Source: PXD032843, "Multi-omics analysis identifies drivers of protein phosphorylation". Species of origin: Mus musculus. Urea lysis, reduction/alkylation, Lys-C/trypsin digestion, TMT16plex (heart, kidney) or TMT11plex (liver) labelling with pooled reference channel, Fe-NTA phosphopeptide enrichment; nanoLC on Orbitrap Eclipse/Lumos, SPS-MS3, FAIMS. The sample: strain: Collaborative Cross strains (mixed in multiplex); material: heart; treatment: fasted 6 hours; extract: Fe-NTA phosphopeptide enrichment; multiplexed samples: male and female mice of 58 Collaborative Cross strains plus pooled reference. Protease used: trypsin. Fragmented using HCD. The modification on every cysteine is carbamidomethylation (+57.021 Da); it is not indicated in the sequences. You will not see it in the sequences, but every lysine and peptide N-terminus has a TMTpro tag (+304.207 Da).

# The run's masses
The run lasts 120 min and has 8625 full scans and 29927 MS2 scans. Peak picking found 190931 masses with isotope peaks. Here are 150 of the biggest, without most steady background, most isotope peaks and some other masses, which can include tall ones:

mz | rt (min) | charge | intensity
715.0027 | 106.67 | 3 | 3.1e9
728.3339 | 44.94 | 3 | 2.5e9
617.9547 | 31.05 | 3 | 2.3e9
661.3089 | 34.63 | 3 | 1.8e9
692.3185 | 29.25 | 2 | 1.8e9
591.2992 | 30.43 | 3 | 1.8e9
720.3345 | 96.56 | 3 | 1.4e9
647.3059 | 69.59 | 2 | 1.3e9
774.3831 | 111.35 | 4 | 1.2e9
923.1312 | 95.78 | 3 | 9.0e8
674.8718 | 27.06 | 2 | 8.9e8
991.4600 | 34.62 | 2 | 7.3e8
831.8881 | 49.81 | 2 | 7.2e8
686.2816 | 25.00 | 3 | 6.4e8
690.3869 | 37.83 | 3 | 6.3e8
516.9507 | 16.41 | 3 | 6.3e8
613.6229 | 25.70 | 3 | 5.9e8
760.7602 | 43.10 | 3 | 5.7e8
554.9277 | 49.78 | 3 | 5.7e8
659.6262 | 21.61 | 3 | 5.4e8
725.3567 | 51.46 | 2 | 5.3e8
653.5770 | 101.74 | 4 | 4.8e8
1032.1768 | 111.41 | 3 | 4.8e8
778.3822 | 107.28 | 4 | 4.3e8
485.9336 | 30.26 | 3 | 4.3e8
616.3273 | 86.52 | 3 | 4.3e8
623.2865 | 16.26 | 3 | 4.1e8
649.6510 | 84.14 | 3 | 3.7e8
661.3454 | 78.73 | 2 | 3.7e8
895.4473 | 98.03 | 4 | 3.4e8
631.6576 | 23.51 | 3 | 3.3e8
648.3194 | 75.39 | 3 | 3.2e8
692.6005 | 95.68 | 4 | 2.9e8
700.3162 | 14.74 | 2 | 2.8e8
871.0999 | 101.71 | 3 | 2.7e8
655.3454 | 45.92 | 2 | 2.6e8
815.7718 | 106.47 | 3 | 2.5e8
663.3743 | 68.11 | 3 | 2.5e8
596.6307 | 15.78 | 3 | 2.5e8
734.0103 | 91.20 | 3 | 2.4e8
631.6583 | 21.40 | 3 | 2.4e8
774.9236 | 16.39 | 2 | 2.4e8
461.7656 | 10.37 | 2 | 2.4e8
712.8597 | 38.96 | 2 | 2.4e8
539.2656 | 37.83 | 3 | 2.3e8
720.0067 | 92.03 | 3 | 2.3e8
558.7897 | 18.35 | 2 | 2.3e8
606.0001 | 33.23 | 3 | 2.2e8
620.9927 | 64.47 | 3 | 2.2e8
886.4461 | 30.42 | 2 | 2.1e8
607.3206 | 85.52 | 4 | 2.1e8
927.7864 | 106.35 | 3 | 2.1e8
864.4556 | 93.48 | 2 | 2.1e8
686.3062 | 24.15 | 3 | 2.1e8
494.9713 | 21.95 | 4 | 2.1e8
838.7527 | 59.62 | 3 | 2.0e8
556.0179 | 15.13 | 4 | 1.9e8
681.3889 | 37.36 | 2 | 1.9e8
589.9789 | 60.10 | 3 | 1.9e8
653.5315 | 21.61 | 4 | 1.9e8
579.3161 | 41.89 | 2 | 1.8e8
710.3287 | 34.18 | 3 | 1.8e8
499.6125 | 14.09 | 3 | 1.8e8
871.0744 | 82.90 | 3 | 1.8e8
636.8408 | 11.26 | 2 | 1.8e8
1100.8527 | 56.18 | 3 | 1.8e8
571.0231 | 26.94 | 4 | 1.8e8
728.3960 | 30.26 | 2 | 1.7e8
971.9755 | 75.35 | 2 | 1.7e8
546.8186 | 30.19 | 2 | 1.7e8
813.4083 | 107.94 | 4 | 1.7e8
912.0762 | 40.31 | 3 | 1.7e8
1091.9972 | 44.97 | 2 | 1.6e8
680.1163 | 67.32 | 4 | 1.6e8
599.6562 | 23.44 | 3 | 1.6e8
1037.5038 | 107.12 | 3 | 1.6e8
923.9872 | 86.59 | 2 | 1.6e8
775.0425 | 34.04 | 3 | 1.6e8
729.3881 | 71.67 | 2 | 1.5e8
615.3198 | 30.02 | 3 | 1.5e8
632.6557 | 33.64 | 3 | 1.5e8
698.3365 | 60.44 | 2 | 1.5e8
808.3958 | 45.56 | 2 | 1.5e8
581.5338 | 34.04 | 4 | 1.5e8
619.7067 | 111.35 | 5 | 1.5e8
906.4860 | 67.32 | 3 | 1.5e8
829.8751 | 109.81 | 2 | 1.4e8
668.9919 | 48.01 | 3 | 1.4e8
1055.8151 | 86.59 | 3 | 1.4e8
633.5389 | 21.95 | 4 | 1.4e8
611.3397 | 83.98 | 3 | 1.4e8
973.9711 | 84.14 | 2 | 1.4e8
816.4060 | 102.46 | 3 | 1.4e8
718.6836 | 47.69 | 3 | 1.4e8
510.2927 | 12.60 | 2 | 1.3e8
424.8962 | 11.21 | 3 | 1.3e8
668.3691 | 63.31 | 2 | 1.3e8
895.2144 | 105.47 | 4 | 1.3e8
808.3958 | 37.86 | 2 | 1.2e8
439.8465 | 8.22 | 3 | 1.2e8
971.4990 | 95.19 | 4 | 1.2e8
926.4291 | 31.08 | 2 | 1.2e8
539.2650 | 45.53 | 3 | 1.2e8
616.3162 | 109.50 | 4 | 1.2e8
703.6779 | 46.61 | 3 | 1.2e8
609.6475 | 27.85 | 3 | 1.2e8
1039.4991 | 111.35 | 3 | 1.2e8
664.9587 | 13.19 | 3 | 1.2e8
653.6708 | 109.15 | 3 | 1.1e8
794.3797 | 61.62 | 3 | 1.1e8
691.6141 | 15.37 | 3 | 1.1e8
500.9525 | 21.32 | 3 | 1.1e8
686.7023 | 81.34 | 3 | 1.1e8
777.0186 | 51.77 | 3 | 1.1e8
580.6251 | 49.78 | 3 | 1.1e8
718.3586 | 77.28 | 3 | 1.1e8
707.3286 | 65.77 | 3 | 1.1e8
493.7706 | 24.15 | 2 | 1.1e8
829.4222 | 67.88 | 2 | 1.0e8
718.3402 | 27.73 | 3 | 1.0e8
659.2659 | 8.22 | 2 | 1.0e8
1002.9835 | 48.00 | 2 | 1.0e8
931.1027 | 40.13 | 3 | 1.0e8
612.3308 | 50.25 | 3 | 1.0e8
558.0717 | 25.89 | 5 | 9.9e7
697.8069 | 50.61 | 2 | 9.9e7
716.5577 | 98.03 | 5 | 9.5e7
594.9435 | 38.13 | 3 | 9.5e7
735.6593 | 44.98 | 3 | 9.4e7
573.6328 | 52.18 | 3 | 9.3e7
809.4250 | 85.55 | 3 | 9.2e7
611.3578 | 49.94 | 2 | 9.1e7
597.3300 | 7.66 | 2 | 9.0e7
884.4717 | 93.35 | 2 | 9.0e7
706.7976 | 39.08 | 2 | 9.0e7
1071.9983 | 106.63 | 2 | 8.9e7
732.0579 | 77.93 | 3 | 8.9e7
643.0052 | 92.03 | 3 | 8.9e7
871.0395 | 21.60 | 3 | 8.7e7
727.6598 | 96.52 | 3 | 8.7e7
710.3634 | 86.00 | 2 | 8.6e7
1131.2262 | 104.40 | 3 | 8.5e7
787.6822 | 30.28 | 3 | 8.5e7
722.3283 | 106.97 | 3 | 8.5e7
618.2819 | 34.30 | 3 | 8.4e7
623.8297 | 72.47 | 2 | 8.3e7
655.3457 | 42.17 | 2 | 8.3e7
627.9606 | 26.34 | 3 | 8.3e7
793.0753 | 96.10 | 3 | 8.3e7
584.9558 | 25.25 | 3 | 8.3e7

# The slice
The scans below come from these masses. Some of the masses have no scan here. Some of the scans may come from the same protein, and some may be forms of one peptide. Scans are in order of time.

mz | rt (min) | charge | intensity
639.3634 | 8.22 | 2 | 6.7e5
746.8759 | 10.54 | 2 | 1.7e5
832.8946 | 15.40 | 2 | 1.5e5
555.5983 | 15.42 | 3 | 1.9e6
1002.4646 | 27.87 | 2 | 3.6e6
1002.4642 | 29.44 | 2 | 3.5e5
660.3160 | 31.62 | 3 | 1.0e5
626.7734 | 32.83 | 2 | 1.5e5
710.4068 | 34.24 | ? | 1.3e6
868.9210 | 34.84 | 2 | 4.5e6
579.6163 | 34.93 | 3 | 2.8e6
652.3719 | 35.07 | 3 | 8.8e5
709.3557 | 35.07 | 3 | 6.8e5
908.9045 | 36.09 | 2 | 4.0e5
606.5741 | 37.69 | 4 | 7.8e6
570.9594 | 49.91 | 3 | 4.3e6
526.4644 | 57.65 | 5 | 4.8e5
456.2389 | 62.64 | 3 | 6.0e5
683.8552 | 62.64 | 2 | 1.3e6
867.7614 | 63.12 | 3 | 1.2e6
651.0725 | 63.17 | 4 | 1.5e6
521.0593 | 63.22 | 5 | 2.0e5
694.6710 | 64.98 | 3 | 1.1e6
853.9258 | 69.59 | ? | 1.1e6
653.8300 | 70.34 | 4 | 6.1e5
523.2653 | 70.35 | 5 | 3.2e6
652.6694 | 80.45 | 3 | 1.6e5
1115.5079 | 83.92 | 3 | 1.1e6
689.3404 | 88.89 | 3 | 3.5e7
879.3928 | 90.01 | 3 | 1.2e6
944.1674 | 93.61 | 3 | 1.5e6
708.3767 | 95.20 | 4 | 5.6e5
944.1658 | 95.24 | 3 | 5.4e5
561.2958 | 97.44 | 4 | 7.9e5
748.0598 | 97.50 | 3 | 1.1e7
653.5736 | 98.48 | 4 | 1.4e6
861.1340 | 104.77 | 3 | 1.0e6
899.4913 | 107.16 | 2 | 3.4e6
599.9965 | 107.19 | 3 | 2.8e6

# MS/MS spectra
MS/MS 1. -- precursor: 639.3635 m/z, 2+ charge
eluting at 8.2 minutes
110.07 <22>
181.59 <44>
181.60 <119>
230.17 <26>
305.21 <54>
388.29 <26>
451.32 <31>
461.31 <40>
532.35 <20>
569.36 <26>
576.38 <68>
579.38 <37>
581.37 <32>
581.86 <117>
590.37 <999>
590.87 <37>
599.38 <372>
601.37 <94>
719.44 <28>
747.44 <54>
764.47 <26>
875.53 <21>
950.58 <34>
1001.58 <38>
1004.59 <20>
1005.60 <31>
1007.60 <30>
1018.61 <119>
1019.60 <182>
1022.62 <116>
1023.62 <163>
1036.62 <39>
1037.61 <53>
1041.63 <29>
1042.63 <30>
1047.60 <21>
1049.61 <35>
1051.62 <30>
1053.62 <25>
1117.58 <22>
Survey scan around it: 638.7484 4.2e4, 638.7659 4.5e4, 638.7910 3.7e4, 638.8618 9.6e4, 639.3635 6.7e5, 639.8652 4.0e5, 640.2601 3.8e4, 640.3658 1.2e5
Ion assignments: none made
Matches: unknown

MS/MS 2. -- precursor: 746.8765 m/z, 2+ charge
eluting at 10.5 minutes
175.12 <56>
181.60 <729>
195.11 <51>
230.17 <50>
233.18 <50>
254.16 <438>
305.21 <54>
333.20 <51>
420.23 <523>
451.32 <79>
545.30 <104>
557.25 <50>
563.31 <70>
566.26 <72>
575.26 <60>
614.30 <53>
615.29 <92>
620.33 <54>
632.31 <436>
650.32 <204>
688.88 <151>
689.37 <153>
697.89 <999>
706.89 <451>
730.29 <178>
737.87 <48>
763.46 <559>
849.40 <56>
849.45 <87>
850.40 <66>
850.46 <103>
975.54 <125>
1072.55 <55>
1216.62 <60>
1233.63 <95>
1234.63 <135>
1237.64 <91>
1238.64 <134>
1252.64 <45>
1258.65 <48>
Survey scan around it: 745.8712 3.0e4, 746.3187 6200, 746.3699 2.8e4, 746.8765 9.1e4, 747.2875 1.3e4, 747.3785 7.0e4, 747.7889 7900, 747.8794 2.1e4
Ion assignments: none made
Matches: no peptide assigned

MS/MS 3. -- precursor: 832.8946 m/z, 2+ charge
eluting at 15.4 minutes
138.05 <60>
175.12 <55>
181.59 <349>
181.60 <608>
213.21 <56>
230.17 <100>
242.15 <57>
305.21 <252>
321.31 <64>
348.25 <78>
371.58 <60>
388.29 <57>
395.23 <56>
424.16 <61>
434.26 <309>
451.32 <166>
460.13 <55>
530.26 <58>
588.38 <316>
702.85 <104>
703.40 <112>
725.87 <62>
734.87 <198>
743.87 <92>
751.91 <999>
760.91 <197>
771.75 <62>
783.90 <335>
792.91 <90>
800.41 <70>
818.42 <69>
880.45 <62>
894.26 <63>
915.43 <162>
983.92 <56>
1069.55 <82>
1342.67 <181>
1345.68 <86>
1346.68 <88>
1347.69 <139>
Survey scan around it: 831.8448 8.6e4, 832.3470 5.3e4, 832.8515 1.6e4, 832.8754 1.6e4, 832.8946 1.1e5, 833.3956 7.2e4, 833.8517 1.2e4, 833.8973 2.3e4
Ion assignments:
451.32  y(1)
588.38  y(2)
703.40  y(3)
818.42  y(4)
434.26  b(1)
783.90  p-H3PO4^2
305.21  tag ion
Matches:
1) EVS(+79.97)M(+15.99)DDHK	confident
Source protein: Sodium/potassium-transporting ATPase subunit alpha-1 (Atp1a1, Q8VDN2)

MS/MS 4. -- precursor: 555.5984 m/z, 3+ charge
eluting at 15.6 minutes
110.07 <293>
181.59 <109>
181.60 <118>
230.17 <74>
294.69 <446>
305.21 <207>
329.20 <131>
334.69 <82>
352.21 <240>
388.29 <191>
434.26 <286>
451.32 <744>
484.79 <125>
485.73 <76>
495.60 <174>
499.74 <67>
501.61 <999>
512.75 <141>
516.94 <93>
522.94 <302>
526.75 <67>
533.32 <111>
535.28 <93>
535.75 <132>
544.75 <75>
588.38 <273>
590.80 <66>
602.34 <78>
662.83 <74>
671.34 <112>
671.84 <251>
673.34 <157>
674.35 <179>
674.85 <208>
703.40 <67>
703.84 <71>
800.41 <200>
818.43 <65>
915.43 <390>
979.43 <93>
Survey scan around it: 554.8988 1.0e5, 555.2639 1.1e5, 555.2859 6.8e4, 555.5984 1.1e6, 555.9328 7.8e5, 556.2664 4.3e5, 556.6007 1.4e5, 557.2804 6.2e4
The same neutral mass as scan 3, in a different charge state and at about the same time. Shared peaks include scan 3's b(1), y(1), y(2), y(3) and y(4).
Ion assignments:
451.32  y(1)
588.38  y(2)
294.69  y(2)^2
703.40  y(3)
352.21  y(3)^2
818.43  y(4)
434.26  b(1)
533.32  b(2)
602.34  b(3)-H3PO4
979.43  b(6)-H3PO4
522.94  p-H3PO4^3
110.07  imm. H
305.21  tag ion
Matches:
1) EVS(+79.97)M(+15.99)DDHK	confident
Source protein: Sodium/potassium-transporting ATPase subunit alpha-1 (Atp1a1, Q8VDN2)

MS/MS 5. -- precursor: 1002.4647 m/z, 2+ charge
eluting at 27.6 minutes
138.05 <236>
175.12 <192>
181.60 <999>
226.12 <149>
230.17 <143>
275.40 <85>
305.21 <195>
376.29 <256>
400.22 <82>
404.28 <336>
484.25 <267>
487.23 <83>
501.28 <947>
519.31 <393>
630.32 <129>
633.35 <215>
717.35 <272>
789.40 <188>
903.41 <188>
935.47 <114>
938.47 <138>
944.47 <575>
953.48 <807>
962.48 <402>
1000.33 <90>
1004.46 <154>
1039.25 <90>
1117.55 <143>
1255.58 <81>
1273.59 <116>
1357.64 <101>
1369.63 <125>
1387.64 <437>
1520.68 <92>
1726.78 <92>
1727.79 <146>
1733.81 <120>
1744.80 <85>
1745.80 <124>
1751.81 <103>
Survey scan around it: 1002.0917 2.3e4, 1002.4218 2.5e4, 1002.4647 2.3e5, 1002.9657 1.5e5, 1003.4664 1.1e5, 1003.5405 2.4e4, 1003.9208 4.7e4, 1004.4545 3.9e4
Ion assignments:
175.12  y(1)
501.28  y(4)
630.32  y(5)
717.35  y(6)
903.41  y(8)
1004.46  y(9)
1117.55  y(10)
404.28  b(1)
519.31  b(2)
633.35  b(3)
484.25  y(4)-NH3
1273.59  y(12)-H3PO4
1387.64  y(13)-H3PO4
789.40  b(5)-H3PO4
376.29  a(1)
953.48  p-H3PO4^2
226.12  internal PQ
305.21  tag ion
Matches:
1) VDNSS(+79.97)LTGESEPQTR	possible
2) VDNS(+79.97)SLTGESEPQTR	possible
The peaks do not settle the modification site.
Source protein: Sodium/potassium-transporting ATPase subunit alpha-1 (Atp1a1, Q8VDN2) (or a close relative)

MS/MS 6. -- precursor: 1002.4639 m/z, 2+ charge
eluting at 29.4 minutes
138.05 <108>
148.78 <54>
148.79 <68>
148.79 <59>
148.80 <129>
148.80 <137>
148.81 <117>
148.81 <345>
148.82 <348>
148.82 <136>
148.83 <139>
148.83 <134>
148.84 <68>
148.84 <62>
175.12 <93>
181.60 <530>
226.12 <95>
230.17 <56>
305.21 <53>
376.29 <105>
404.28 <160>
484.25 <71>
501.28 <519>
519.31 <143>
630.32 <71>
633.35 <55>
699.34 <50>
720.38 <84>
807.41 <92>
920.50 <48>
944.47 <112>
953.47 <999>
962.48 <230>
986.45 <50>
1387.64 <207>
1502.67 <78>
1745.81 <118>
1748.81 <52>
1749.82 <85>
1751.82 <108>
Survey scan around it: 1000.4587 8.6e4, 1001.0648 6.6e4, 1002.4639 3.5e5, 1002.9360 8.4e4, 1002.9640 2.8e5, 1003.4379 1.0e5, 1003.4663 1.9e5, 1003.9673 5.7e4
Ion assignments:
175.12  y(1)
501.28  y(4)
630.32  y(5)
404.28  b(1)
519.31  b(2)
633.35  b(3)
720.38  b(4)
807.41  b(5)
920.50  b(6)
484.25  y(4)-NH3
699.34  y(6)-H3PO4
986.45  y(9)-H3PO4
1387.64  y(13)-H3PO4
1502.67  y(14)-H3PO4
376.29  a(1)
953.47  p-H3PO4^2
226.12  internal PQ
305.21  tag ion
Matches:
1) VDNSSLTGES(+79.97)EPQTR	probable
Source protein: Sodium/potassium-transporting ATPase subunit alpha-1 (Atp1a1, Q8VDN2) (or a close relative)

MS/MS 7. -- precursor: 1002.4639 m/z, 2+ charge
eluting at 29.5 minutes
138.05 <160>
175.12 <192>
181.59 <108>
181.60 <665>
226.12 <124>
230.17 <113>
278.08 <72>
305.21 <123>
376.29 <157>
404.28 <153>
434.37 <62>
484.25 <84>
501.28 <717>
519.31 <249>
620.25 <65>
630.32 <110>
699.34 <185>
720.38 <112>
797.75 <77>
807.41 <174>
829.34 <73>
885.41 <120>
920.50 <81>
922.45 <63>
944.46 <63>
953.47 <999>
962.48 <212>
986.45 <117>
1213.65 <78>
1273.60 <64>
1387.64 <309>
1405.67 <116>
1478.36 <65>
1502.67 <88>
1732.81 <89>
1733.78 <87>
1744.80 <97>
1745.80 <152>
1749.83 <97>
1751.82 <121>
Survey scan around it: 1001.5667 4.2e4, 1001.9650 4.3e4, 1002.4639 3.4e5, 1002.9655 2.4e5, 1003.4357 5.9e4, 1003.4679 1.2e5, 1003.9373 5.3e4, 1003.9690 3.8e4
Same precursor as scan 6 and at about the same time. Recurring here: that scan's b(1), b(2), b(4), b(5), b(6), y(1), y(4) and y(5).
Ion assignments:
175.12  y(1)
501.28  y(4)
630.32  y(5)
404.28  b(1)
519.31  b(2)
720.38  b(4)
807.41  b(5)
920.50  b(6)
484.25  y(4)-NH3
699.34  y(6)-H3PO4
885.41  y(8)-H3PO4
986.45  y(9)-H3PO4
1273.60  y(12)-H3PO4
1387.64  y(13)-H3PO4
1502.67  y(14)-H3PO4
1405.67  b(11)-H3PO4
376.29  a(1)
953.47  p-H3PO4^2
226.12  internal PQ
305.21  tag ion
Matches:
1) VDNSSLTGES(+79.97)EPQTR	confident
Source protein: Sodium/potassium-transporting ATPase subunit alpha-1 (Atp1a1, Q8VDN2) (or a close relative)

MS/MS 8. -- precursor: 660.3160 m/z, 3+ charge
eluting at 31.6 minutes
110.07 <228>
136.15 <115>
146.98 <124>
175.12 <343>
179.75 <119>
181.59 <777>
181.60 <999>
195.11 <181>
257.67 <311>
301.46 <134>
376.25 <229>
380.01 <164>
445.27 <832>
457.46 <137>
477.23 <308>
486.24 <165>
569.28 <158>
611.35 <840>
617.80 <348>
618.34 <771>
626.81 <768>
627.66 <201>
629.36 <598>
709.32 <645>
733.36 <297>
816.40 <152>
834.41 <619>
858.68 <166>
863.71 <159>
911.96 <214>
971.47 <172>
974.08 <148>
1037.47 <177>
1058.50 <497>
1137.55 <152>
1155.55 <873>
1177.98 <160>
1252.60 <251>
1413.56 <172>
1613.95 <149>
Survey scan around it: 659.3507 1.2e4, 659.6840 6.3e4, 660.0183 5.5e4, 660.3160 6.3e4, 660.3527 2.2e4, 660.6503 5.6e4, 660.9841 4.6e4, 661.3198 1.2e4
Ion assignments:
175.12  y(1)
618.34  y(6)
733.36  y(7)
834.41  y(8)
971.47  y(9)
486.24  y(9)^2
1058.50  y(10)
1155.55  y(11)
1252.60  y(12)
626.81  y(12)^2
376.25  b(1)
816.40  y(8)-H2O
477.23  y(9)-H2O^2
1137.55  y(11)-H2O
569.28  y(11)-H2O^2
617.80  y(12)-H2O^2
445.27  b(2)-H3PO4
629.36  b(4)-H3PO4
709.32  b(4)-H2O
627.66  p-H3PO4^3
195.11  internal PP
110.07  imm. H
Matches:
1) AS(+79.97)PSPPSHTDGAMLAR	confident
Source protein: Serine/threonine-protein kinase ULK1 (Ulk1, O70405)

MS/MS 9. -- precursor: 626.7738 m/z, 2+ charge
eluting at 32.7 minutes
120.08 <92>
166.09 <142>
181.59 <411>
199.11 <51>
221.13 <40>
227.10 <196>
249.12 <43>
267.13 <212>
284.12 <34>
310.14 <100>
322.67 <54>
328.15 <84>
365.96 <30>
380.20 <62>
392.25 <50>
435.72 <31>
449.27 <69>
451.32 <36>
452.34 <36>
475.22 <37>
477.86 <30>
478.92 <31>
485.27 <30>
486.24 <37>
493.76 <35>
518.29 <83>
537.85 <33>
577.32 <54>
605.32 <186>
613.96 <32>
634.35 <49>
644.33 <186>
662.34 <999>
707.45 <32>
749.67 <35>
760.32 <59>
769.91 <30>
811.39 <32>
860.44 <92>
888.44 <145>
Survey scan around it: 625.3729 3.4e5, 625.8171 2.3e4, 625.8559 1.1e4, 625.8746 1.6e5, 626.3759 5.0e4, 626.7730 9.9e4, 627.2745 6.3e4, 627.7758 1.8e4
Ion assignments:
166.09  y(1)
267.13  y(2)
392.25  b(1)
449.27  b(2)
760.32  b(5)
249.12  y(2)-H2O
475.22  y(4)-H2O
518.29  b(3)-H3PO4
605.32  b(4)-H3PO4
662.34  b(5)-H3PO4
888.44  b(7)-H3PO4
199.11  internal PE-CO
227.10  internal PE
284.12  internal GPE
310.14  internal PET-H2O
328.15  internal PET
120.08  imm. F
Matches:
1) SGS(+79.97)SGPETF	possible
2) SGSS(+79.97)GPETF	possible
The peaks do not settle the modification site.
Source protein: Talin-2 (Tln2, Q71LX4)

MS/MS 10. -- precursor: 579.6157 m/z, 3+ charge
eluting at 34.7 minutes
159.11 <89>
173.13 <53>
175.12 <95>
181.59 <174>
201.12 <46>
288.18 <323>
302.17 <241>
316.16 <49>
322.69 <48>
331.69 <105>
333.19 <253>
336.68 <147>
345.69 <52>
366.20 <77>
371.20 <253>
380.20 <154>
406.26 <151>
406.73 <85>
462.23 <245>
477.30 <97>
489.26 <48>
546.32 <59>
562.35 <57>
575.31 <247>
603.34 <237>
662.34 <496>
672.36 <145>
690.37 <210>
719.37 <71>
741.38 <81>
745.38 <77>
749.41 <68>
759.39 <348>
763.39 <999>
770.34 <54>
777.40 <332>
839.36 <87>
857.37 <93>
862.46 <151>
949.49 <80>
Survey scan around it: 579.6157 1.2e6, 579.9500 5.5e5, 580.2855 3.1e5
Ion assignments:
175.12  y(1)
333.19  y(3)
462.23  y(4)
575.31  y(5)
662.34  y(6)
763.39  y(7)
862.46  y(8)
949.49  y(9)
406.26  b(1)
477.30  b(2)
316.16  y(3)-NH3
745.38  y(7)-H2O
546.32  b(3)-H3PO4
603.34  b(4)-H3PO4
690.37  b(5)-H3PO4
770.34  b(5)-H2O
777.40  b(6)-H3PO4
857.37  b(6)-H2O
173.13  internal VT-CO
201.12  internal VT
Matches:
1) TAS(+79.97)GSSVTSLEGTR	confident
Source protein: Protein NDRG1 (Ndrg1, Q62433)

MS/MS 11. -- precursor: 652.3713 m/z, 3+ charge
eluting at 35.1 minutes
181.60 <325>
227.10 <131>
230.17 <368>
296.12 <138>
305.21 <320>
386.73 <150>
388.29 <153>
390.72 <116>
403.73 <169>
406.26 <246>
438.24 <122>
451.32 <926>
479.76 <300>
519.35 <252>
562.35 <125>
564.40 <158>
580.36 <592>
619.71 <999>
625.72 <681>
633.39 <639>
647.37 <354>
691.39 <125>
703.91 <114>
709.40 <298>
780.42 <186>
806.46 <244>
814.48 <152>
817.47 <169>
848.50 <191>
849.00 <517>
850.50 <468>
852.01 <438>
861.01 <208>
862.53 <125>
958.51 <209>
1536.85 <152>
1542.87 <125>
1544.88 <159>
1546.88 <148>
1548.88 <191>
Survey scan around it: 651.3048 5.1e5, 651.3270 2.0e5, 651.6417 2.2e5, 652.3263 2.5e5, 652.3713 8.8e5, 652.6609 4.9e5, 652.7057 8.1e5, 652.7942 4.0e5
Ion assignments:
451.32  y(1)
564.40  y(2)
862.53  y(6)-H3PO4
647.37  b(7)-H3PO4^2
703.91  b(8)-H3PO4^2
619.71  p-H3PO4^3
305.21  tag ion
Matches:
1) KEEGTGT(+79.97)LK	likely
2) KEEGT(+79.97)GTLK	unlikely
The peaks do not settle the modification site.
Source protein: Talin-2 (Tln2, Q71LX4)

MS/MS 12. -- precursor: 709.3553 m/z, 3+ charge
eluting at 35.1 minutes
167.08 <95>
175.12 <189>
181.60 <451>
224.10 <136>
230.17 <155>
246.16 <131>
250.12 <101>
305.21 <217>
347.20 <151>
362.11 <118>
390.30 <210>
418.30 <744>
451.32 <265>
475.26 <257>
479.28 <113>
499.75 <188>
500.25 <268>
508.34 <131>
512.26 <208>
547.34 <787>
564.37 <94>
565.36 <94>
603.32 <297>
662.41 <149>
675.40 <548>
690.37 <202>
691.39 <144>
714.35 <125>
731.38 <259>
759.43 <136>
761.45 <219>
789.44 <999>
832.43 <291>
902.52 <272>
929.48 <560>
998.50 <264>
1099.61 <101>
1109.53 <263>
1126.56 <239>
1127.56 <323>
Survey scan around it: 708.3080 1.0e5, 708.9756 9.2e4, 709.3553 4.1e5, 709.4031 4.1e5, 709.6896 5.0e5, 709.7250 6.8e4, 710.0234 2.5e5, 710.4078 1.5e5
Ion assignments:
175.12  y(1)
246.16  y(2)
347.20  y(3)
475.26  y(4)
603.32  y(5)
731.38  y(6)
832.43  y(7)
929.48  y(8)
418.30  b(1)
547.34  b(2)
675.40  b(3)
789.44  b(4)
902.52  b(5)
714.35  y(6)-NH3
998.50  y(9)-H3PO4
499.75  y(9)-H3PO4^2
1126.56  y(10)-H3PO4
1099.61  b(7)-H3PO4
390.30  a(1)
761.45  a(4)
305.21  tag ion
1127.56  y(10)-H3PO4+i
Matches:
1) IEQNLQS(+79.97)PTQQQTAR	confident
Source protein: Serine/threonine-protein kinase ULK1 (Ulk1, O70405)

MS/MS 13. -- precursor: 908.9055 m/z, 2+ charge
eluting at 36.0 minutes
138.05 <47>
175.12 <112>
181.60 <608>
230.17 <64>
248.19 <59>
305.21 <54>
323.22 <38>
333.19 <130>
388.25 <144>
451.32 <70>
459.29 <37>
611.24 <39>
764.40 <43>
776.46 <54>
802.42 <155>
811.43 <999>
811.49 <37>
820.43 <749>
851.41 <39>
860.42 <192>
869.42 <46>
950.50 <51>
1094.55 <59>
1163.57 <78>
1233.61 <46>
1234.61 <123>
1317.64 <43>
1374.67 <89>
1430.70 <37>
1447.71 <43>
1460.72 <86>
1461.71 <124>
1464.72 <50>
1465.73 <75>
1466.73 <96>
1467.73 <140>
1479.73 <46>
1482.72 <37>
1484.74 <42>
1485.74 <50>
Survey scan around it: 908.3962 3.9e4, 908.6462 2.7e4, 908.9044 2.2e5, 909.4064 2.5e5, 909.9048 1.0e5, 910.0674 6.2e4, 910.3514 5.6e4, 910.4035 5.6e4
Ion assignments:
175.12  y(1)
333.19  y(3)
1233.61  y(13)-H3PO4
459.29  b(2)-H3PO4
305.21  tag ion
Matches:
1) T(+79.97)ASGSS(+79.97)VTSLEGTR	unlikely
2) T(+79.97)ASGS(+79.97)SVTSLEGTR	unlikely
3) T(+79.97)ASGSSVTS(+79.97)LEGTR	unlikely
4) T(+79.97)AS(+79.97)GSSVTSLEGTR	unlikely
The peaks do not settle the modification site.
Source protein: Protein NDRG1 (Ndrg1, Q62433), if the peptide is right

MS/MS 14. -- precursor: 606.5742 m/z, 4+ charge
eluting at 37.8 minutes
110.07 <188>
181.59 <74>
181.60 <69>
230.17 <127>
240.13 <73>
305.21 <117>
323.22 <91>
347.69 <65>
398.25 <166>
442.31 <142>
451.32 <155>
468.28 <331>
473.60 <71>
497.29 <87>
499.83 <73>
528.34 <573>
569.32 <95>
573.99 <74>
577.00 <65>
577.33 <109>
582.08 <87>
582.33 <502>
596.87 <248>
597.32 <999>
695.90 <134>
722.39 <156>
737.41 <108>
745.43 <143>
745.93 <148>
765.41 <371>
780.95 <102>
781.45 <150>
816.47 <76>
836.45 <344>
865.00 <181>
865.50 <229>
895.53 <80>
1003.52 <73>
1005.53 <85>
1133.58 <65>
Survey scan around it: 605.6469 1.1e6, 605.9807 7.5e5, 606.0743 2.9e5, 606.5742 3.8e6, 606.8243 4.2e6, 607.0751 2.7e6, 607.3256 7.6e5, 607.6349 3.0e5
Ion assignments:
451.32  y(1)
442.31  y(2)^2
499.83  y(3)^2
528.34  y(4)^2
596.87  y(5)^2
398.25  y(5)^3
468.28  b(1)
597.32  b(2)
765.41  b(4)
836.45  b(5)
695.90  y(7)-H3PO4^2
745.43  y(8)-H3PO4^2
780.95  y(9)-H3PO4^2
816.47  y(10)-H3PO4^2
865.00  y(11)-H3PO4^2
1133.58  b(8)-H3PO4
569.32  a(2)
737.41  a(4)
582.08  p-H3PO4^4
240.13  internal PAA
110.07  imm. H
305.21  tag ion
745.93  y(8)-H3PO4^2+i
781.45  y(9)-H3PO4^2+i
865.50  y(11)-H3PO4^2+i
Matches:
1) YEPAAVS(+79.97)EHGDKK	confident
Source protein: Sodium/potassium-transporting ATPase subunit alpha-1 (Atp1a1, Q8VDN2)

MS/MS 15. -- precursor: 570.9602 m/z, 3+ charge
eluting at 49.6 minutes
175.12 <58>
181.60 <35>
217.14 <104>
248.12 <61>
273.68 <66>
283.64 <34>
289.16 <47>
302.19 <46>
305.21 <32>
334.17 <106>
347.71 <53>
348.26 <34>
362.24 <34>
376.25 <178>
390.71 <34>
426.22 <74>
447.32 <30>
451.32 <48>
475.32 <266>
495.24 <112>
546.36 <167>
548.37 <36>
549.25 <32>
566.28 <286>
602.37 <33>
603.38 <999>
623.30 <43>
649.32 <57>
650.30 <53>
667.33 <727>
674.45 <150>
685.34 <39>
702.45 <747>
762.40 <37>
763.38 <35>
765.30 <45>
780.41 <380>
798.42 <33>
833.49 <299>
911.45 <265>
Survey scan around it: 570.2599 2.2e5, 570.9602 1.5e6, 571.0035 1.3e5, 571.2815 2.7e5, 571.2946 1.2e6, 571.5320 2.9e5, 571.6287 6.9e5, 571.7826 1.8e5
Ion assignments:
175.12  y(1)
289.16  y(2)
426.22  y(3)
765.30  y(6)
376.25  b(1)
475.32  b(2)
546.36  b(3)
603.38  b(4)
702.45  b(5)
833.49  b(6)
495.24  y(4)-H3PO4
248.12  y(4)-H3PO4^2
566.28  y(5)-H3PO4
283.64  y(5)-H3PO4^2
667.33  y(6)-H3PO4
334.17  y(6)-H3PO4^2
780.41  y(7)-H3PO4
390.71  y(7)-H3PO4^2
911.45  y(8)-H3PO4
348.26  a(1)
447.32  a(2)
674.45  a(5)
305.21  tag ion
Matches:
1) AVAGVMITAS(+79.97)HNR	confident
Source protein: Glucose 1,6-bisphosphate synthase (Pgm2l1, Q8CAA7)

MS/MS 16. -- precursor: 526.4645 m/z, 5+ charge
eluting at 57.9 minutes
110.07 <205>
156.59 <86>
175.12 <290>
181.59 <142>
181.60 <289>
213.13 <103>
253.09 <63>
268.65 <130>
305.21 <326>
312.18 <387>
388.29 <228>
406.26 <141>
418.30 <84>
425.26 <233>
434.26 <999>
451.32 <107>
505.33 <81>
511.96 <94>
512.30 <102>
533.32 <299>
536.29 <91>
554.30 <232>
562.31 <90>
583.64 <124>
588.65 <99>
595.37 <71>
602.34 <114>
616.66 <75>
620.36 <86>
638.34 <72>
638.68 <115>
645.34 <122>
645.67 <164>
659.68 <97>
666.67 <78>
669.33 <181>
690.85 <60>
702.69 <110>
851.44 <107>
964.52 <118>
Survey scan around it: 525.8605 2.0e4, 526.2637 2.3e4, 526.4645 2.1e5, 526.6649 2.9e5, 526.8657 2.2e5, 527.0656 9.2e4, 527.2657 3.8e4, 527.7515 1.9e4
Ion assignments:
175.12  y(1)
312.18  y(2)
156.59  y(2)^2
425.26  y(3)
213.13  y(3)^2
554.30  y(4)
669.33  y(5)
434.26  b(1)
533.32  b(2)
620.36  b(3)
536.29  y(4)-H2O
268.65  y(4)-H2O^2
851.44  y(7)-H3PO4
964.52  y(8)-H3PO4
602.34  b(3)-H2O
406.26  a(1)
505.33  a(2)
253.09  internal DH
110.07  imm. H
305.21  tag ion
Matches:
1) EVSM(+15.99)DDHKLS(+79.97)LDELHR	confident
Source protein: Sodium/potassium-transporting ATPase subunit alpha-1 (Atp1a1, Q8VDN2)

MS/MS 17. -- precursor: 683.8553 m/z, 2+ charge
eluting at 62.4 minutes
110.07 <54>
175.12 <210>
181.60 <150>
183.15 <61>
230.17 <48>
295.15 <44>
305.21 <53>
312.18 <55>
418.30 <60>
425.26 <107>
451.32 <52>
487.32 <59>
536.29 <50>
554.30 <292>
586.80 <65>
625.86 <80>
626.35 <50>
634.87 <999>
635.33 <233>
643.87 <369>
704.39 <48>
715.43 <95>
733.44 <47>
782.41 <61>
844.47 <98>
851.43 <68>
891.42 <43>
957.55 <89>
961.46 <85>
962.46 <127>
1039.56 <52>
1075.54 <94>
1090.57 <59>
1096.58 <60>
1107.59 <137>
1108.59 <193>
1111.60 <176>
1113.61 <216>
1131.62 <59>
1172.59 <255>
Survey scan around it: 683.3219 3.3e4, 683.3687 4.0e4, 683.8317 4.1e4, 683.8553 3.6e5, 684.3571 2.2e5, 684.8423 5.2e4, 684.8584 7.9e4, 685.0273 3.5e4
Compared with scan 16, the neutral mass is about 1261.59 Da lighter. Recurring here: scan 16's y(1), y(2), y(3) and y(4).
Ion assignments:
175.12  y(1)
312.18  y(2)
425.26  y(3)
554.30  y(4)
782.41  y(6)
418.30  b(1)
295.15  y(2)-NH3
536.29  y(4)-H2O
851.43  y(7)-H3PO4
487.32  b(2)-H3PO4
715.43  b(4)-H3PO4
844.47  b(5)-H3PO4
957.55  b(6)-H3PO4
634.87  p-H3PO4^2
110.07  imm. H
305.21  tag ion
Matches:
1) LS(+79.97)LDELHR	confident
Source protein: Sodium/potassium-transporting ATPase subunit alpha-1 (Atp1a1, Q8VDN2)

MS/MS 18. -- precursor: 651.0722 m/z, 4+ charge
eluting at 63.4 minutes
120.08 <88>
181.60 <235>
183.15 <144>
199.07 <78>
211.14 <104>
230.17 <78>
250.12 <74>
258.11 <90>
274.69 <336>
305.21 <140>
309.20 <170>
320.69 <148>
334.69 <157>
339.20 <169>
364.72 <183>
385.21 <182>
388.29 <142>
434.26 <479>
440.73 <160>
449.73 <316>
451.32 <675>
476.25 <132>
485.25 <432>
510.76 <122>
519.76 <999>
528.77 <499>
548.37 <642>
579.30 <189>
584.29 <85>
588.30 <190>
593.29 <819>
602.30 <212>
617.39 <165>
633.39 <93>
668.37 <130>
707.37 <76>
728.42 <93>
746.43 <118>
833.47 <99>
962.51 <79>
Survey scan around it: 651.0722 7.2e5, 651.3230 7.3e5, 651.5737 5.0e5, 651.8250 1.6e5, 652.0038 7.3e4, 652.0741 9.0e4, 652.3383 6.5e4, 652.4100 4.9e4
Ion assignments:
451.32  y(1)
548.37  y(2)
274.69  y(2)^2
434.26  b(1)
668.37  b(3)
334.69  b(3)^2
385.21  b(4)^2
449.73  b(5)^2
485.25  b(6)^2
528.77  b(7)^2
602.30  b(8)^2
707.37  b(10)^2
617.39  y(3)-H3PO4
309.20  y(3)-H3PO4^2
746.43  y(4)-H3PO4
833.47  y(5)-H3PO4
962.51  y(6)-H3PO4
440.73  b(5)-H2O^2
476.25  b(6)-H2O^2
519.76  b(7)-H2O^2
593.29  b(8)-H2O^2
183.15  internal PL-CO
211.14  internal PL
258.11  internal QE
339.20  internal PLQ
120.08  imm. F
305.21  tag ion
Matches:
1) EPHTEASFPLQESES(+79.97)PK	confident
Source protein: Syncoilin (Sync, Q9EPM5)

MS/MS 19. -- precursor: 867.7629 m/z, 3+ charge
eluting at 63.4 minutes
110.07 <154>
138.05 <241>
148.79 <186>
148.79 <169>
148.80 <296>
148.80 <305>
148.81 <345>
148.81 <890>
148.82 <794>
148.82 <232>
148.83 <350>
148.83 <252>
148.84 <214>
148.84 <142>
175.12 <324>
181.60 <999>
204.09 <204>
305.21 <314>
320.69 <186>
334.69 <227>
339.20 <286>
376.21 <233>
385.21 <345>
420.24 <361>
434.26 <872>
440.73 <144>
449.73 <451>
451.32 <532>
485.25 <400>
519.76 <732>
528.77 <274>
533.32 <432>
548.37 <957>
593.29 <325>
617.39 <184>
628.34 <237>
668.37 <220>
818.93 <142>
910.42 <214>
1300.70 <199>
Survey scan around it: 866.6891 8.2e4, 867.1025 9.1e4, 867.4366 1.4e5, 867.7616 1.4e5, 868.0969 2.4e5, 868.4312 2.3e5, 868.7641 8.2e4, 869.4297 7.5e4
The same neutral mass as scan 18, at another charge and at about the same time. Recurring here: scan 18's b(3), b(3)^2, b(4)^2, b(5)^2, b(6)^2, b(7)^2, y(1) and y(2).
Ion assignments:
451.32  y(1)
548.37  y(2)
434.26  b(1)
668.37  b(3)
334.69  b(3)^2
385.21  b(4)^2
449.73  b(5)^2
485.25  b(6)^2
528.77  b(7)^2
617.39  y(3)-H3PO4
1300.70  y(9)-H3PO4
376.21  b(4)-H2O^2
440.73  b(5)-H2O^2
519.76  b(7)-H2O^2
593.29  b(8)-H2O^2
339.20  internal PLQ
110.07  imm. H
305.21  tag ion
Matches:
1) EPHTEASFPLQESES(+79.97)PK	probable
Source protein: Syncoilin (Sync, Q9EPM5)

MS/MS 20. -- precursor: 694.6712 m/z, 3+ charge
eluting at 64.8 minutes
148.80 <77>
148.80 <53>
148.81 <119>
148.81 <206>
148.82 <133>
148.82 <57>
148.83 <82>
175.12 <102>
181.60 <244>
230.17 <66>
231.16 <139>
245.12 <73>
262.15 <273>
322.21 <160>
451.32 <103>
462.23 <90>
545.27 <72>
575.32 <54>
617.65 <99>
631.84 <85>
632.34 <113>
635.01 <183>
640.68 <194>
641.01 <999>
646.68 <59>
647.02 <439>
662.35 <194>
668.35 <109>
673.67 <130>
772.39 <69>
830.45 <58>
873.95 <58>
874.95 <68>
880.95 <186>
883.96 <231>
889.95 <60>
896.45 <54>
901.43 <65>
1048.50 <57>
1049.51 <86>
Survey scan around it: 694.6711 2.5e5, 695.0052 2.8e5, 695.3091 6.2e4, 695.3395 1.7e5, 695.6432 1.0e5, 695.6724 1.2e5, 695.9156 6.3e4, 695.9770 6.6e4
Ion assignments:
175.12  y(1)
262.15  y(2)
462.23  y(4)
231.16  b(1)^2
245.12  y(2)-NH3
545.27  y(5)-CH4SO
772.39  y(7)-CH4SO
901.43  y(8)-CH4SO
1048.50  y(9)-CH4SO
322.21  b(3)-H3PO4^2
631.84  b(8)-H3PO4^2
632.34  b(8)-H3PO4^2+i
Matches:
1) RLS(+79.97)TQFENLM(+15.99)AESR	probable
Source protein: Syncoilin (Sync, Q9EPM5)

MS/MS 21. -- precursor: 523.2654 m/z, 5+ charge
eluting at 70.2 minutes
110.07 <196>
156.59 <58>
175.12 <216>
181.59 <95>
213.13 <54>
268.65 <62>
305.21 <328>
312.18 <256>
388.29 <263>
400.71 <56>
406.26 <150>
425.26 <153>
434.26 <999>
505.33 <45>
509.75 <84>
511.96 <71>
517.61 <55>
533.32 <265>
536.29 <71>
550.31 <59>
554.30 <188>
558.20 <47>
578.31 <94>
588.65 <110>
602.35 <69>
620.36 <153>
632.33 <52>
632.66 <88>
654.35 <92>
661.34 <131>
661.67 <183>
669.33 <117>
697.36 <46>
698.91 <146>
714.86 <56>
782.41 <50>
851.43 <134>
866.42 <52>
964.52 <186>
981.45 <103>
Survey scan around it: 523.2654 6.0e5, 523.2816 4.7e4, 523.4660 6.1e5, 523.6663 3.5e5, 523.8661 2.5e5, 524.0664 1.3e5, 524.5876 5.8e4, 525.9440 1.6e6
Against scan 16, this peptide measures about 16.00 Da lighter. Recurring here: that scan's b(3), y(1), y(2), y(2)^2, y(3), y(3)^2, y(4) and y(5).
Ion assignments:
175.12  y(1)
312.18  y(2)
156.59  y(2)^2
425.26  y(3)
213.13  y(3)^2
554.30  y(4)
669.33  y(5)
782.41  y(6)
434.26  b(1)
533.32  b(2)
620.36  b(3)
866.42  b(5)
981.45  b(6)
517.61  b(8)^3
536.29  y(4)-H2O
268.65  y(4)-H2O^2
851.43  y(7)-H3PO4
964.52  y(8)-H3PO4
698.91  y(9)-H3PO4^2
602.35  b(3)-H2O
406.26  a(1)
505.33  a(2)
110.07  imm. H
305.21  tag ion
Matches:
1) EVSMDDHKLS(+79.97)LDELHR	confident
Source protein: Sodium/potassium-transporting ATPase subunit alpha-1 (Atp1a1, Q8VDN2)

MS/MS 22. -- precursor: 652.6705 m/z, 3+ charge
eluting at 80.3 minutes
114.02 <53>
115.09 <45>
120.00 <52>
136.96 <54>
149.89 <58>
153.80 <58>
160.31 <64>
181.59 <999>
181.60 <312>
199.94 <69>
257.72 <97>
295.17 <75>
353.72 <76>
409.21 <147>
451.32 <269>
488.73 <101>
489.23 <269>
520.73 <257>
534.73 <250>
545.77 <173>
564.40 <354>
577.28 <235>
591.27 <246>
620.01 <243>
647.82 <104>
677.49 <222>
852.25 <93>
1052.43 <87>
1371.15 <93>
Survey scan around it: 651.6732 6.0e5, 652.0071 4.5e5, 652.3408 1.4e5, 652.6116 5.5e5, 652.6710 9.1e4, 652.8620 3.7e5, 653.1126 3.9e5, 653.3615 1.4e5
Ion assignments: none made
Matches: unknown

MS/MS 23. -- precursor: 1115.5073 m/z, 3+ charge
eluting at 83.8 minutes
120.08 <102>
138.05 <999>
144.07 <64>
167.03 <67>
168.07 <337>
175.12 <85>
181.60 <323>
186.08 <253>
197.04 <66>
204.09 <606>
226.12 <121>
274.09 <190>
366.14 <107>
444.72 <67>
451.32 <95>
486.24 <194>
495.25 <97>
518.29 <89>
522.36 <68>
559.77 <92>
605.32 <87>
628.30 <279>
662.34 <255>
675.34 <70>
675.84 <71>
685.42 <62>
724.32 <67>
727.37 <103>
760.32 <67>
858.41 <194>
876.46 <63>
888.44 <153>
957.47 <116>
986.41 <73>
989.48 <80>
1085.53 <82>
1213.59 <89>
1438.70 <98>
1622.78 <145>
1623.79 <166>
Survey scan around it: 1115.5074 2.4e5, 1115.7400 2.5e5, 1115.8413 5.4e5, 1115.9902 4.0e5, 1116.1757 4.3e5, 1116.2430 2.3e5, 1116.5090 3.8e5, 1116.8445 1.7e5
Ion assignments:
175.12  y(1)
628.30  y(5)
727.37  y(6)
858.41  y(7)
957.47  y(8)
1085.53  y(9)
1213.59  y(10)
1438.70  y(12)
1622.78  y(14)
760.32  b(5)
986.41  b(7)
518.29  b(3)-H3PO4
605.32  b(4)-H3PO4
662.34  b(5)-H3PO4
888.44  b(7)-H3PO4
989.48  b(8)-H3PO4
120.08  imm. F
1623.79  y(14)+i
Matches:
1) S(+79.97)GSSGPETFNVGSMPSPQQQVMVGQMHR	possible
2) SGS(+79.97)SGPETFNVGSMPSPQQQVMVGQMHR	unlikely
3) SGSS(+79.97)GPETFNVGSMPSPQQQVMVGQMHR	unlikely
The peaks do not settle the modification site.
Source protein: Talin-2 (Tln2, Q71LX4)

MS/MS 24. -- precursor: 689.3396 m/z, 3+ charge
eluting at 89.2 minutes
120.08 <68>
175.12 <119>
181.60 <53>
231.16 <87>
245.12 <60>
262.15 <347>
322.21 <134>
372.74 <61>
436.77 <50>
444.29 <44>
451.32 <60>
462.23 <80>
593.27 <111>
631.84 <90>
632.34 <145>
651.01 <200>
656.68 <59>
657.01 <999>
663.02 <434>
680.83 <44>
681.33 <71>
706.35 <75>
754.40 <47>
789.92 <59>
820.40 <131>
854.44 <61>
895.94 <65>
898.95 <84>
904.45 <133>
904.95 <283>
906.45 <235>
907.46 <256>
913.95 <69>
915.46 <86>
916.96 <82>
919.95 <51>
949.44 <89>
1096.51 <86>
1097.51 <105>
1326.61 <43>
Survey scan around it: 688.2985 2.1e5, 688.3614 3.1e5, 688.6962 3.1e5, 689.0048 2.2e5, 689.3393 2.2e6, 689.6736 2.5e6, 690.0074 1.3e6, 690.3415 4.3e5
Against scan 20, the neutral mass is about 15.99 Da lighter. Shared peaks include that scan's b(1)^2, y(1), y(2) and y(4).
Ion assignments:
175.12  y(1)
262.15  y(2)
462.23  y(4)
593.27  y(5)
706.35  y(6)
820.40  y(7)
949.44  y(8)
1096.51  y(9)
231.16  b(1)^2
680.83  b(8)^2
245.12  y(2)-NH3
322.21  b(3)-H3PO4^2
372.74  b(4)-H3PO4^2
436.77  b(5)-H3PO4^2
631.84  b(8)-H3PO4^2
656.68  p-H3PO4^3
120.08  imm. F
681.33  b(8)^2+i
1097.51  y(9)+i
Matches:
1) RLS(+79.97)TQFENLMAESR	probable
Source protein: Syncoilin (Sync, Q9EPM5)

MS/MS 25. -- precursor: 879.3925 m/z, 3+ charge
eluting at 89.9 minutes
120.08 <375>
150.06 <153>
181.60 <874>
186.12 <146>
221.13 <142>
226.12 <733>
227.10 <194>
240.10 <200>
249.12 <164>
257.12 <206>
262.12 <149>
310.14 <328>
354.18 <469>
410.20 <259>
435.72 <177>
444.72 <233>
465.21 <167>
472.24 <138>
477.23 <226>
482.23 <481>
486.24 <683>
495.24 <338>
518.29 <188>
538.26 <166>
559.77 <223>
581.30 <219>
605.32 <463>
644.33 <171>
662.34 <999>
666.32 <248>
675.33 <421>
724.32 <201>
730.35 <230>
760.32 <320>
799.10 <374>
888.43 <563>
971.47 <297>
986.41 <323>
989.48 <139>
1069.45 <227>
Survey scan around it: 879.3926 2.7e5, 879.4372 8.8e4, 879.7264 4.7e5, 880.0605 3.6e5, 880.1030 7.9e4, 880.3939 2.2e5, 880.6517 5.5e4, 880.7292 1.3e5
Ion assignments:
150.06  y(1)
249.12  y(2)
730.35  y(6)
760.32  b(5)
986.41  b(7)
518.29  b(3)-H3PO4
605.32  b(4)-H3PO4
662.34  b(5)-H3PO4
888.43  b(7)-H3PO4
989.48  b(8)-H3PO4
1069.45  b(8)-H2O
354.18  internal PQQ
410.20  internal PSPQ
482.23  internal PQQQ
538.26  internal PSPQQ
581.30  internal PQQQV
666.32  internal PSPQQQ
120.08  imm. F
Matches:
1) SGS(+79.97)SGPETFNVGSMPSPQQQVM	possible
2) SGSS(+79.97)GPETFNVGSMPSPQQQVM	possible
The peaks do not settle the modification site.
Source protein: Talin-2 (Tln2, Q71LX4)

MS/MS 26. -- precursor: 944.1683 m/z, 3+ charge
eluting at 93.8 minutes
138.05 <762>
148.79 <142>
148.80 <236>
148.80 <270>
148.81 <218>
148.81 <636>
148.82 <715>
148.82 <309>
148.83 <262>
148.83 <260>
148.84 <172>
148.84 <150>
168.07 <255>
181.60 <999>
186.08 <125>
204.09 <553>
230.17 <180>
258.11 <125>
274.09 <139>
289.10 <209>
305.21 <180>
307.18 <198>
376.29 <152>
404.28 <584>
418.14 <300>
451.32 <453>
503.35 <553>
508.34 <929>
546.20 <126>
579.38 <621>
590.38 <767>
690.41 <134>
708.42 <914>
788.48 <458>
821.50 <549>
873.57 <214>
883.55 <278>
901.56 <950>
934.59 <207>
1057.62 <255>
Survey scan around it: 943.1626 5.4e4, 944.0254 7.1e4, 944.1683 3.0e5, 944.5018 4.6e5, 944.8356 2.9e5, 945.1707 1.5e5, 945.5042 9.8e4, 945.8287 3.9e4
Ion assignments:
451.32  y(1)
508.34  y(2)
579.38  y(3)
708.42  y(4)
821.50  y(5)
934.59  y(6)
404.28  b(1)
503.35  b(2)
590.38  b(3)
788.48  b(5)
901.56  b(6)
690.41  y(4)-H2O
883.55  b(6)-H2O
1057.62  b(8)-H3PO4
376.29  a(1)
873.57  a(6)
258.11  internal QE
289.10  internal CQ
418.14  internal CQE
546.20  internal CQEQ
305.21  tag ion
Matches:
1) VVSPTISS(+79.97)PVCQEQLIEAGK	likely
2) VVSPTIS(+79.97)SPVCQEQLIEAGK	unlikely
The peaks do not settle the modification site.
Source protein: Talin-2 (Tln2, Q71LX4)

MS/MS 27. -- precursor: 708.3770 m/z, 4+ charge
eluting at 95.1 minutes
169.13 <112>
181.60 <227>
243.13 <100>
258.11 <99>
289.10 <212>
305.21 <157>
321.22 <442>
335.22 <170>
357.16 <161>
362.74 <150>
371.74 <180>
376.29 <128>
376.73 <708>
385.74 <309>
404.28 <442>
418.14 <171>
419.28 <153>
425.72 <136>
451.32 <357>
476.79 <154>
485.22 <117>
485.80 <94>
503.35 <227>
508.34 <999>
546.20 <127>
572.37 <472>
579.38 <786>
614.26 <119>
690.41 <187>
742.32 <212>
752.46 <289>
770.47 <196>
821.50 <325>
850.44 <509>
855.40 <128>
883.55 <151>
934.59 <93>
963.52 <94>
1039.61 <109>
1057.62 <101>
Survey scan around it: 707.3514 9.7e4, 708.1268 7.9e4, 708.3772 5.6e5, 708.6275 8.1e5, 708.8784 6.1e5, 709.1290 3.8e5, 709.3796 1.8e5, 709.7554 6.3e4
Ion assignments:
451.32  y(1)
508.34  y(2)
579.38  y(3)
821.50  y(5)
934.59  y(6)
404.28  b(1)
503.35  b(2)
690.41  y(4)-H2O
572.37  b(3)-H3PO4
770.47  b(5)-H3PO4
850.44  b(5)-H2O
883.55  b(6)-H3PO4
963.52  b(6)-H2O
1057.62  b(8)-H3PO4
376.29  a(1)
243.13  internal IE
258.11  internal QE
289.10  internal CQ
357.16  internal PVC
418.14  internal CQE
485.22  internal PVCQ
546.20  internal CQEQ
614.26  internal PVCQE
742.32  internal PVCQEQ
305.21  tag ion
Matches:
1) VVS(+79.97)PTISSPVCQEQLIEAGK	confident
Source protein: Talin-2 (Tln2, Q71LX4)

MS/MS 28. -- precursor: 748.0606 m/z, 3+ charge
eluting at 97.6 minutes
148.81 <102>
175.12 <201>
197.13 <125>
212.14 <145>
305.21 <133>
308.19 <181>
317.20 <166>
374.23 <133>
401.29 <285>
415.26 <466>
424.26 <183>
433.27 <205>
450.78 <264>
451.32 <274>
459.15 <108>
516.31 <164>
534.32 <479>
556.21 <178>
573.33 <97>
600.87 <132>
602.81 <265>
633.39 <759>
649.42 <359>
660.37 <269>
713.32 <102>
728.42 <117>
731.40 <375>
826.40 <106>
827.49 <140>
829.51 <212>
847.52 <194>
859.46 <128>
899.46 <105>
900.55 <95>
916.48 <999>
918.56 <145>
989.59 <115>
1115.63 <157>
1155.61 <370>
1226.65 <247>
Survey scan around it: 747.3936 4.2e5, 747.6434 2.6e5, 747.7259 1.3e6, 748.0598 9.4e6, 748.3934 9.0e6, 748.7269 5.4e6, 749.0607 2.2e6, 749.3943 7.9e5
Ion assignments:
175.12  y(1)
401.29  y(3)
516.31  y(4)
573.33  y(5)
660.37  y(6)
731.40  y(7)
859.46  y(8)
916.48  y(9)
433.27  b(1)
534.32  b(2)
633.39  b(3)
847.52  b(5)
918.56  b(6)
989.59  b(7)
899.46  y(9)-NH3
1155.61  y(12)-H3PO4
1226.65  y(13)-H3PO4
829.51  b(5)-H2O
900.55  b(6)-H2O
1115.63  b(9)-H3PO4
305.21  tag ion
Matches:
1) QTVLTAAGS(+79.97)IGQASGDLLR	confident
Source protein: Talin-2 (Tln2, Q71LX4)

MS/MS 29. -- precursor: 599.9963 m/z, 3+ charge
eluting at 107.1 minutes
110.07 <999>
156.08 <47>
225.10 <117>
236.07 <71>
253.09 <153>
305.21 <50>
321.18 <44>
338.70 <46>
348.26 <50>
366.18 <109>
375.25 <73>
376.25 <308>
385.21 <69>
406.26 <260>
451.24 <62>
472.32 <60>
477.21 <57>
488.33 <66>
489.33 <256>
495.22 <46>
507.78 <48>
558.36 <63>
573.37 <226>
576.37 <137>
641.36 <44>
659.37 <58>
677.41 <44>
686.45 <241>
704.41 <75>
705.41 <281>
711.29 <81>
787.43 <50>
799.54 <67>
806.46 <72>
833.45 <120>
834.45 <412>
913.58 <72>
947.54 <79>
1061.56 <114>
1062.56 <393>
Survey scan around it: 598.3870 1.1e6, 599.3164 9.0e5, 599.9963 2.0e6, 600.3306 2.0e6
Ion assignments:
472.32  y(4)
573.37  y(5)
686.45  y(6)
799.54  y(7)
913.58  y(8)
406.26  b(1)
659.37  b(4)-H3PO4
787.43  b(5)-H3PO4
305.21  tag ion
Matches:
1) TPS(+79.97)SQNLLTLLAR	possible
2) TPSS(+79.97)QNLLTLLAR	possible
The peaks do not settle the modification site.
Source protein: Serine/threonine-protein kinase ULK1 (Ulk1, O70405)

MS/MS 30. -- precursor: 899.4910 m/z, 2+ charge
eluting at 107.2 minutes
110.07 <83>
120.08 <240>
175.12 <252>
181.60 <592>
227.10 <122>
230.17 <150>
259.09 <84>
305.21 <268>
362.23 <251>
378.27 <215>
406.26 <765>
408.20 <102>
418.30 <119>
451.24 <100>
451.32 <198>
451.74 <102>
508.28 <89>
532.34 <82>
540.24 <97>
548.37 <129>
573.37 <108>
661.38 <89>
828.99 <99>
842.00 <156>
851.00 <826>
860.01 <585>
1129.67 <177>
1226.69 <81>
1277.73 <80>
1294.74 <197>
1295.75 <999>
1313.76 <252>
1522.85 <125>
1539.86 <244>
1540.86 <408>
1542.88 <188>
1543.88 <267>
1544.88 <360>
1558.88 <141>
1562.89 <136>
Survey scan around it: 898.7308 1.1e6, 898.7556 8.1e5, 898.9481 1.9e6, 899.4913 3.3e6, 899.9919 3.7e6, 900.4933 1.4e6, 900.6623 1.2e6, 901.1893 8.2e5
Ion assignments:
175.12  y(1)
573.37  y(5)
406.26  b(1)
1294.74  y(12)-H3PO4
378.27  a(1)
305.21  tag ion
Matches:
1) TPSS(+79.97)QNLLTLLAR	possible
2) TPS(+79.97)SQNLLTLLAR	possible
The peaks do not settle the modification site.
Source protein: Serine/threonine-protein kinase ULK1 (Ulk1, O70405)

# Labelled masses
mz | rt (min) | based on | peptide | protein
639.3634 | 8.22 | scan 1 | unassigned | -
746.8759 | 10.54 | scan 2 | unassigned | -
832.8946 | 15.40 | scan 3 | EVS(+79.97)M(+15.99)DDHK | Atp1a1
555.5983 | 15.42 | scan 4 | EVS(+79.97)M(+15.99)DDHK | Atp1a1
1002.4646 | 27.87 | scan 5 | VDNSS(+79.97)LTGESEPQTR (site uncertain) | Atp1a1 (or a close relative)
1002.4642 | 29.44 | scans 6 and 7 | VDNSSLTGES(+79.97)EPQTR | Atp1a1 (or a close relative)
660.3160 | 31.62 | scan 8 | AS(+79.97)PSPPSHTDGAMLAR | Ulk1
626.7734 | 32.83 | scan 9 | SGS(+79.97)SGPETF (site uncertain) | Tln2
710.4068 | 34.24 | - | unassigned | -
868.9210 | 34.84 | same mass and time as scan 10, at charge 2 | TAS(+79.97)GSSVTSLEGTR | Ndrg1
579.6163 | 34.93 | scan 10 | TAS(+79.97)GSSVTSLEGTR | Ndrg1
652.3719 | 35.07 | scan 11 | KEEGTGT(+79.97)LK (site uncertain) | Tln2
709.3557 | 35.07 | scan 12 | IEQNLQS(+79.97)PTQQQTAR | Ulk1
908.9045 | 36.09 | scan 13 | T(+79.97)ASGSS(+79.97)VTSLEGTR (only a guess) | Ndrg1, if the peptide is right
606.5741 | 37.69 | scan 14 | YEPAAVS(+79.97)EHGDKK | Atp1a1
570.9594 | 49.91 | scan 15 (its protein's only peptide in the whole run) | AVAGVMITAS(+79.97)HNR | Pgm2l1 (rests on one peptide)
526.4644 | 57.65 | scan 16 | EVSM(+15.99)DDHKLS(+79.97)LDELHR | Atp1a1
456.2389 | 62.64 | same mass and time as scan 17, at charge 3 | LS(+79.97)LDELHR | Atp1a1
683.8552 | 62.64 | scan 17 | LS(+79.97)LDELHR | Atp1a1
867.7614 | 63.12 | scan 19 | EPHTEASFPLQESES(+79.97)PK | Sync
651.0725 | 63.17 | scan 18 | EPHTEASFPLQESES(+79.97)PK | Sync
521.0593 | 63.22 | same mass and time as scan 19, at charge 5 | EPHTEASFPLQESES(+79.97)PK | Sync
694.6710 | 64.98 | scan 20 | RLS(+79.97)TQFENLM(+15.99)AESR | Sync
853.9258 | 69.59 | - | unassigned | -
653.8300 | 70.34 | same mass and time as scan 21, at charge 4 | EVSMDDHKLS(+79.97)LDELHR | Atp1a1
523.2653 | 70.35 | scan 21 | EVSMDDHKLS(+79.97)LDELHR | Atp1a1
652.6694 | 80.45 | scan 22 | unassigned | -
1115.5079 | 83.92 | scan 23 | S(+79.97)GSSGPETFNVGSMPSPQQQVMVGQMHR (site uncertain) | Tln2
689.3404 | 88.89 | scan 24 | RLS(+79.97)TQFENLMAESR | Sync
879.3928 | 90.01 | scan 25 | SGS(+79.97)SGPETFNVGSMPSPQQQVM (site uncertain) | Tln2
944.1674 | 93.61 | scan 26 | VVSPTISS(+79.97)PVCQEQLIEAGK (site uncertain) | Tln2
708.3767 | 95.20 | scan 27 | VVS(+79.97)PTISSPVCQEQLIEAGK | Tln2
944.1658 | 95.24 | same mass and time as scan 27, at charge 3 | VVS(+79.97)PTISSPVCQEQLIEAGK | Tln2
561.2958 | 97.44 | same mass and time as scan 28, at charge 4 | QTVLTAAGS(+79.97)IGQASGDLLR | Tln2
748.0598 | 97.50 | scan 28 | QTVLTAAGS(+79.97)IGQASGDLLR | Tln2
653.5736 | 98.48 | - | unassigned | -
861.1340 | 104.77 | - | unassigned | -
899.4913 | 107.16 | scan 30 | TPSS(+79.97)QNLLTLLAR (site uncertain) | Ulk1
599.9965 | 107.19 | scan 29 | TPS(+79.97)SQNLLTLLAR (site uncertain) | Ulk1

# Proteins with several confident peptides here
- Scans 3, 4, 5, 6, 7, 14, 16, 17 and 21: 5 peptides of Sodium/potassium-transporting ATPase subunit alpha-1 (Atp1a1, Q8VDN2). These scans cover residues 10-22, 38-53 and 213-227 of its 1023 residues. 1 of the peptides could also come from a close relative.
- Scans 8, 12, 29 and 30: 3 peptides of Serine/threonine-protein kinase ULK1 (Ulk1, O70405). These scans cover residues 444-458, 476-491 and 635-647 of its 1051 residues.
- Scans 9, 11, 23, 25, 26, 27 and 28: 6 peptides of Talin-2 (Tln2, Q71LX4). These scans cover residues 140-148, 459-486, 639-657 and 726-745 of its 2375 residues.
- Scans 18, 19, 20 and 24: 2 peptides of Syncoilin (Sync, Q9EPM5). These scans cover residues 18-34 and 312-325 of its 470 residues.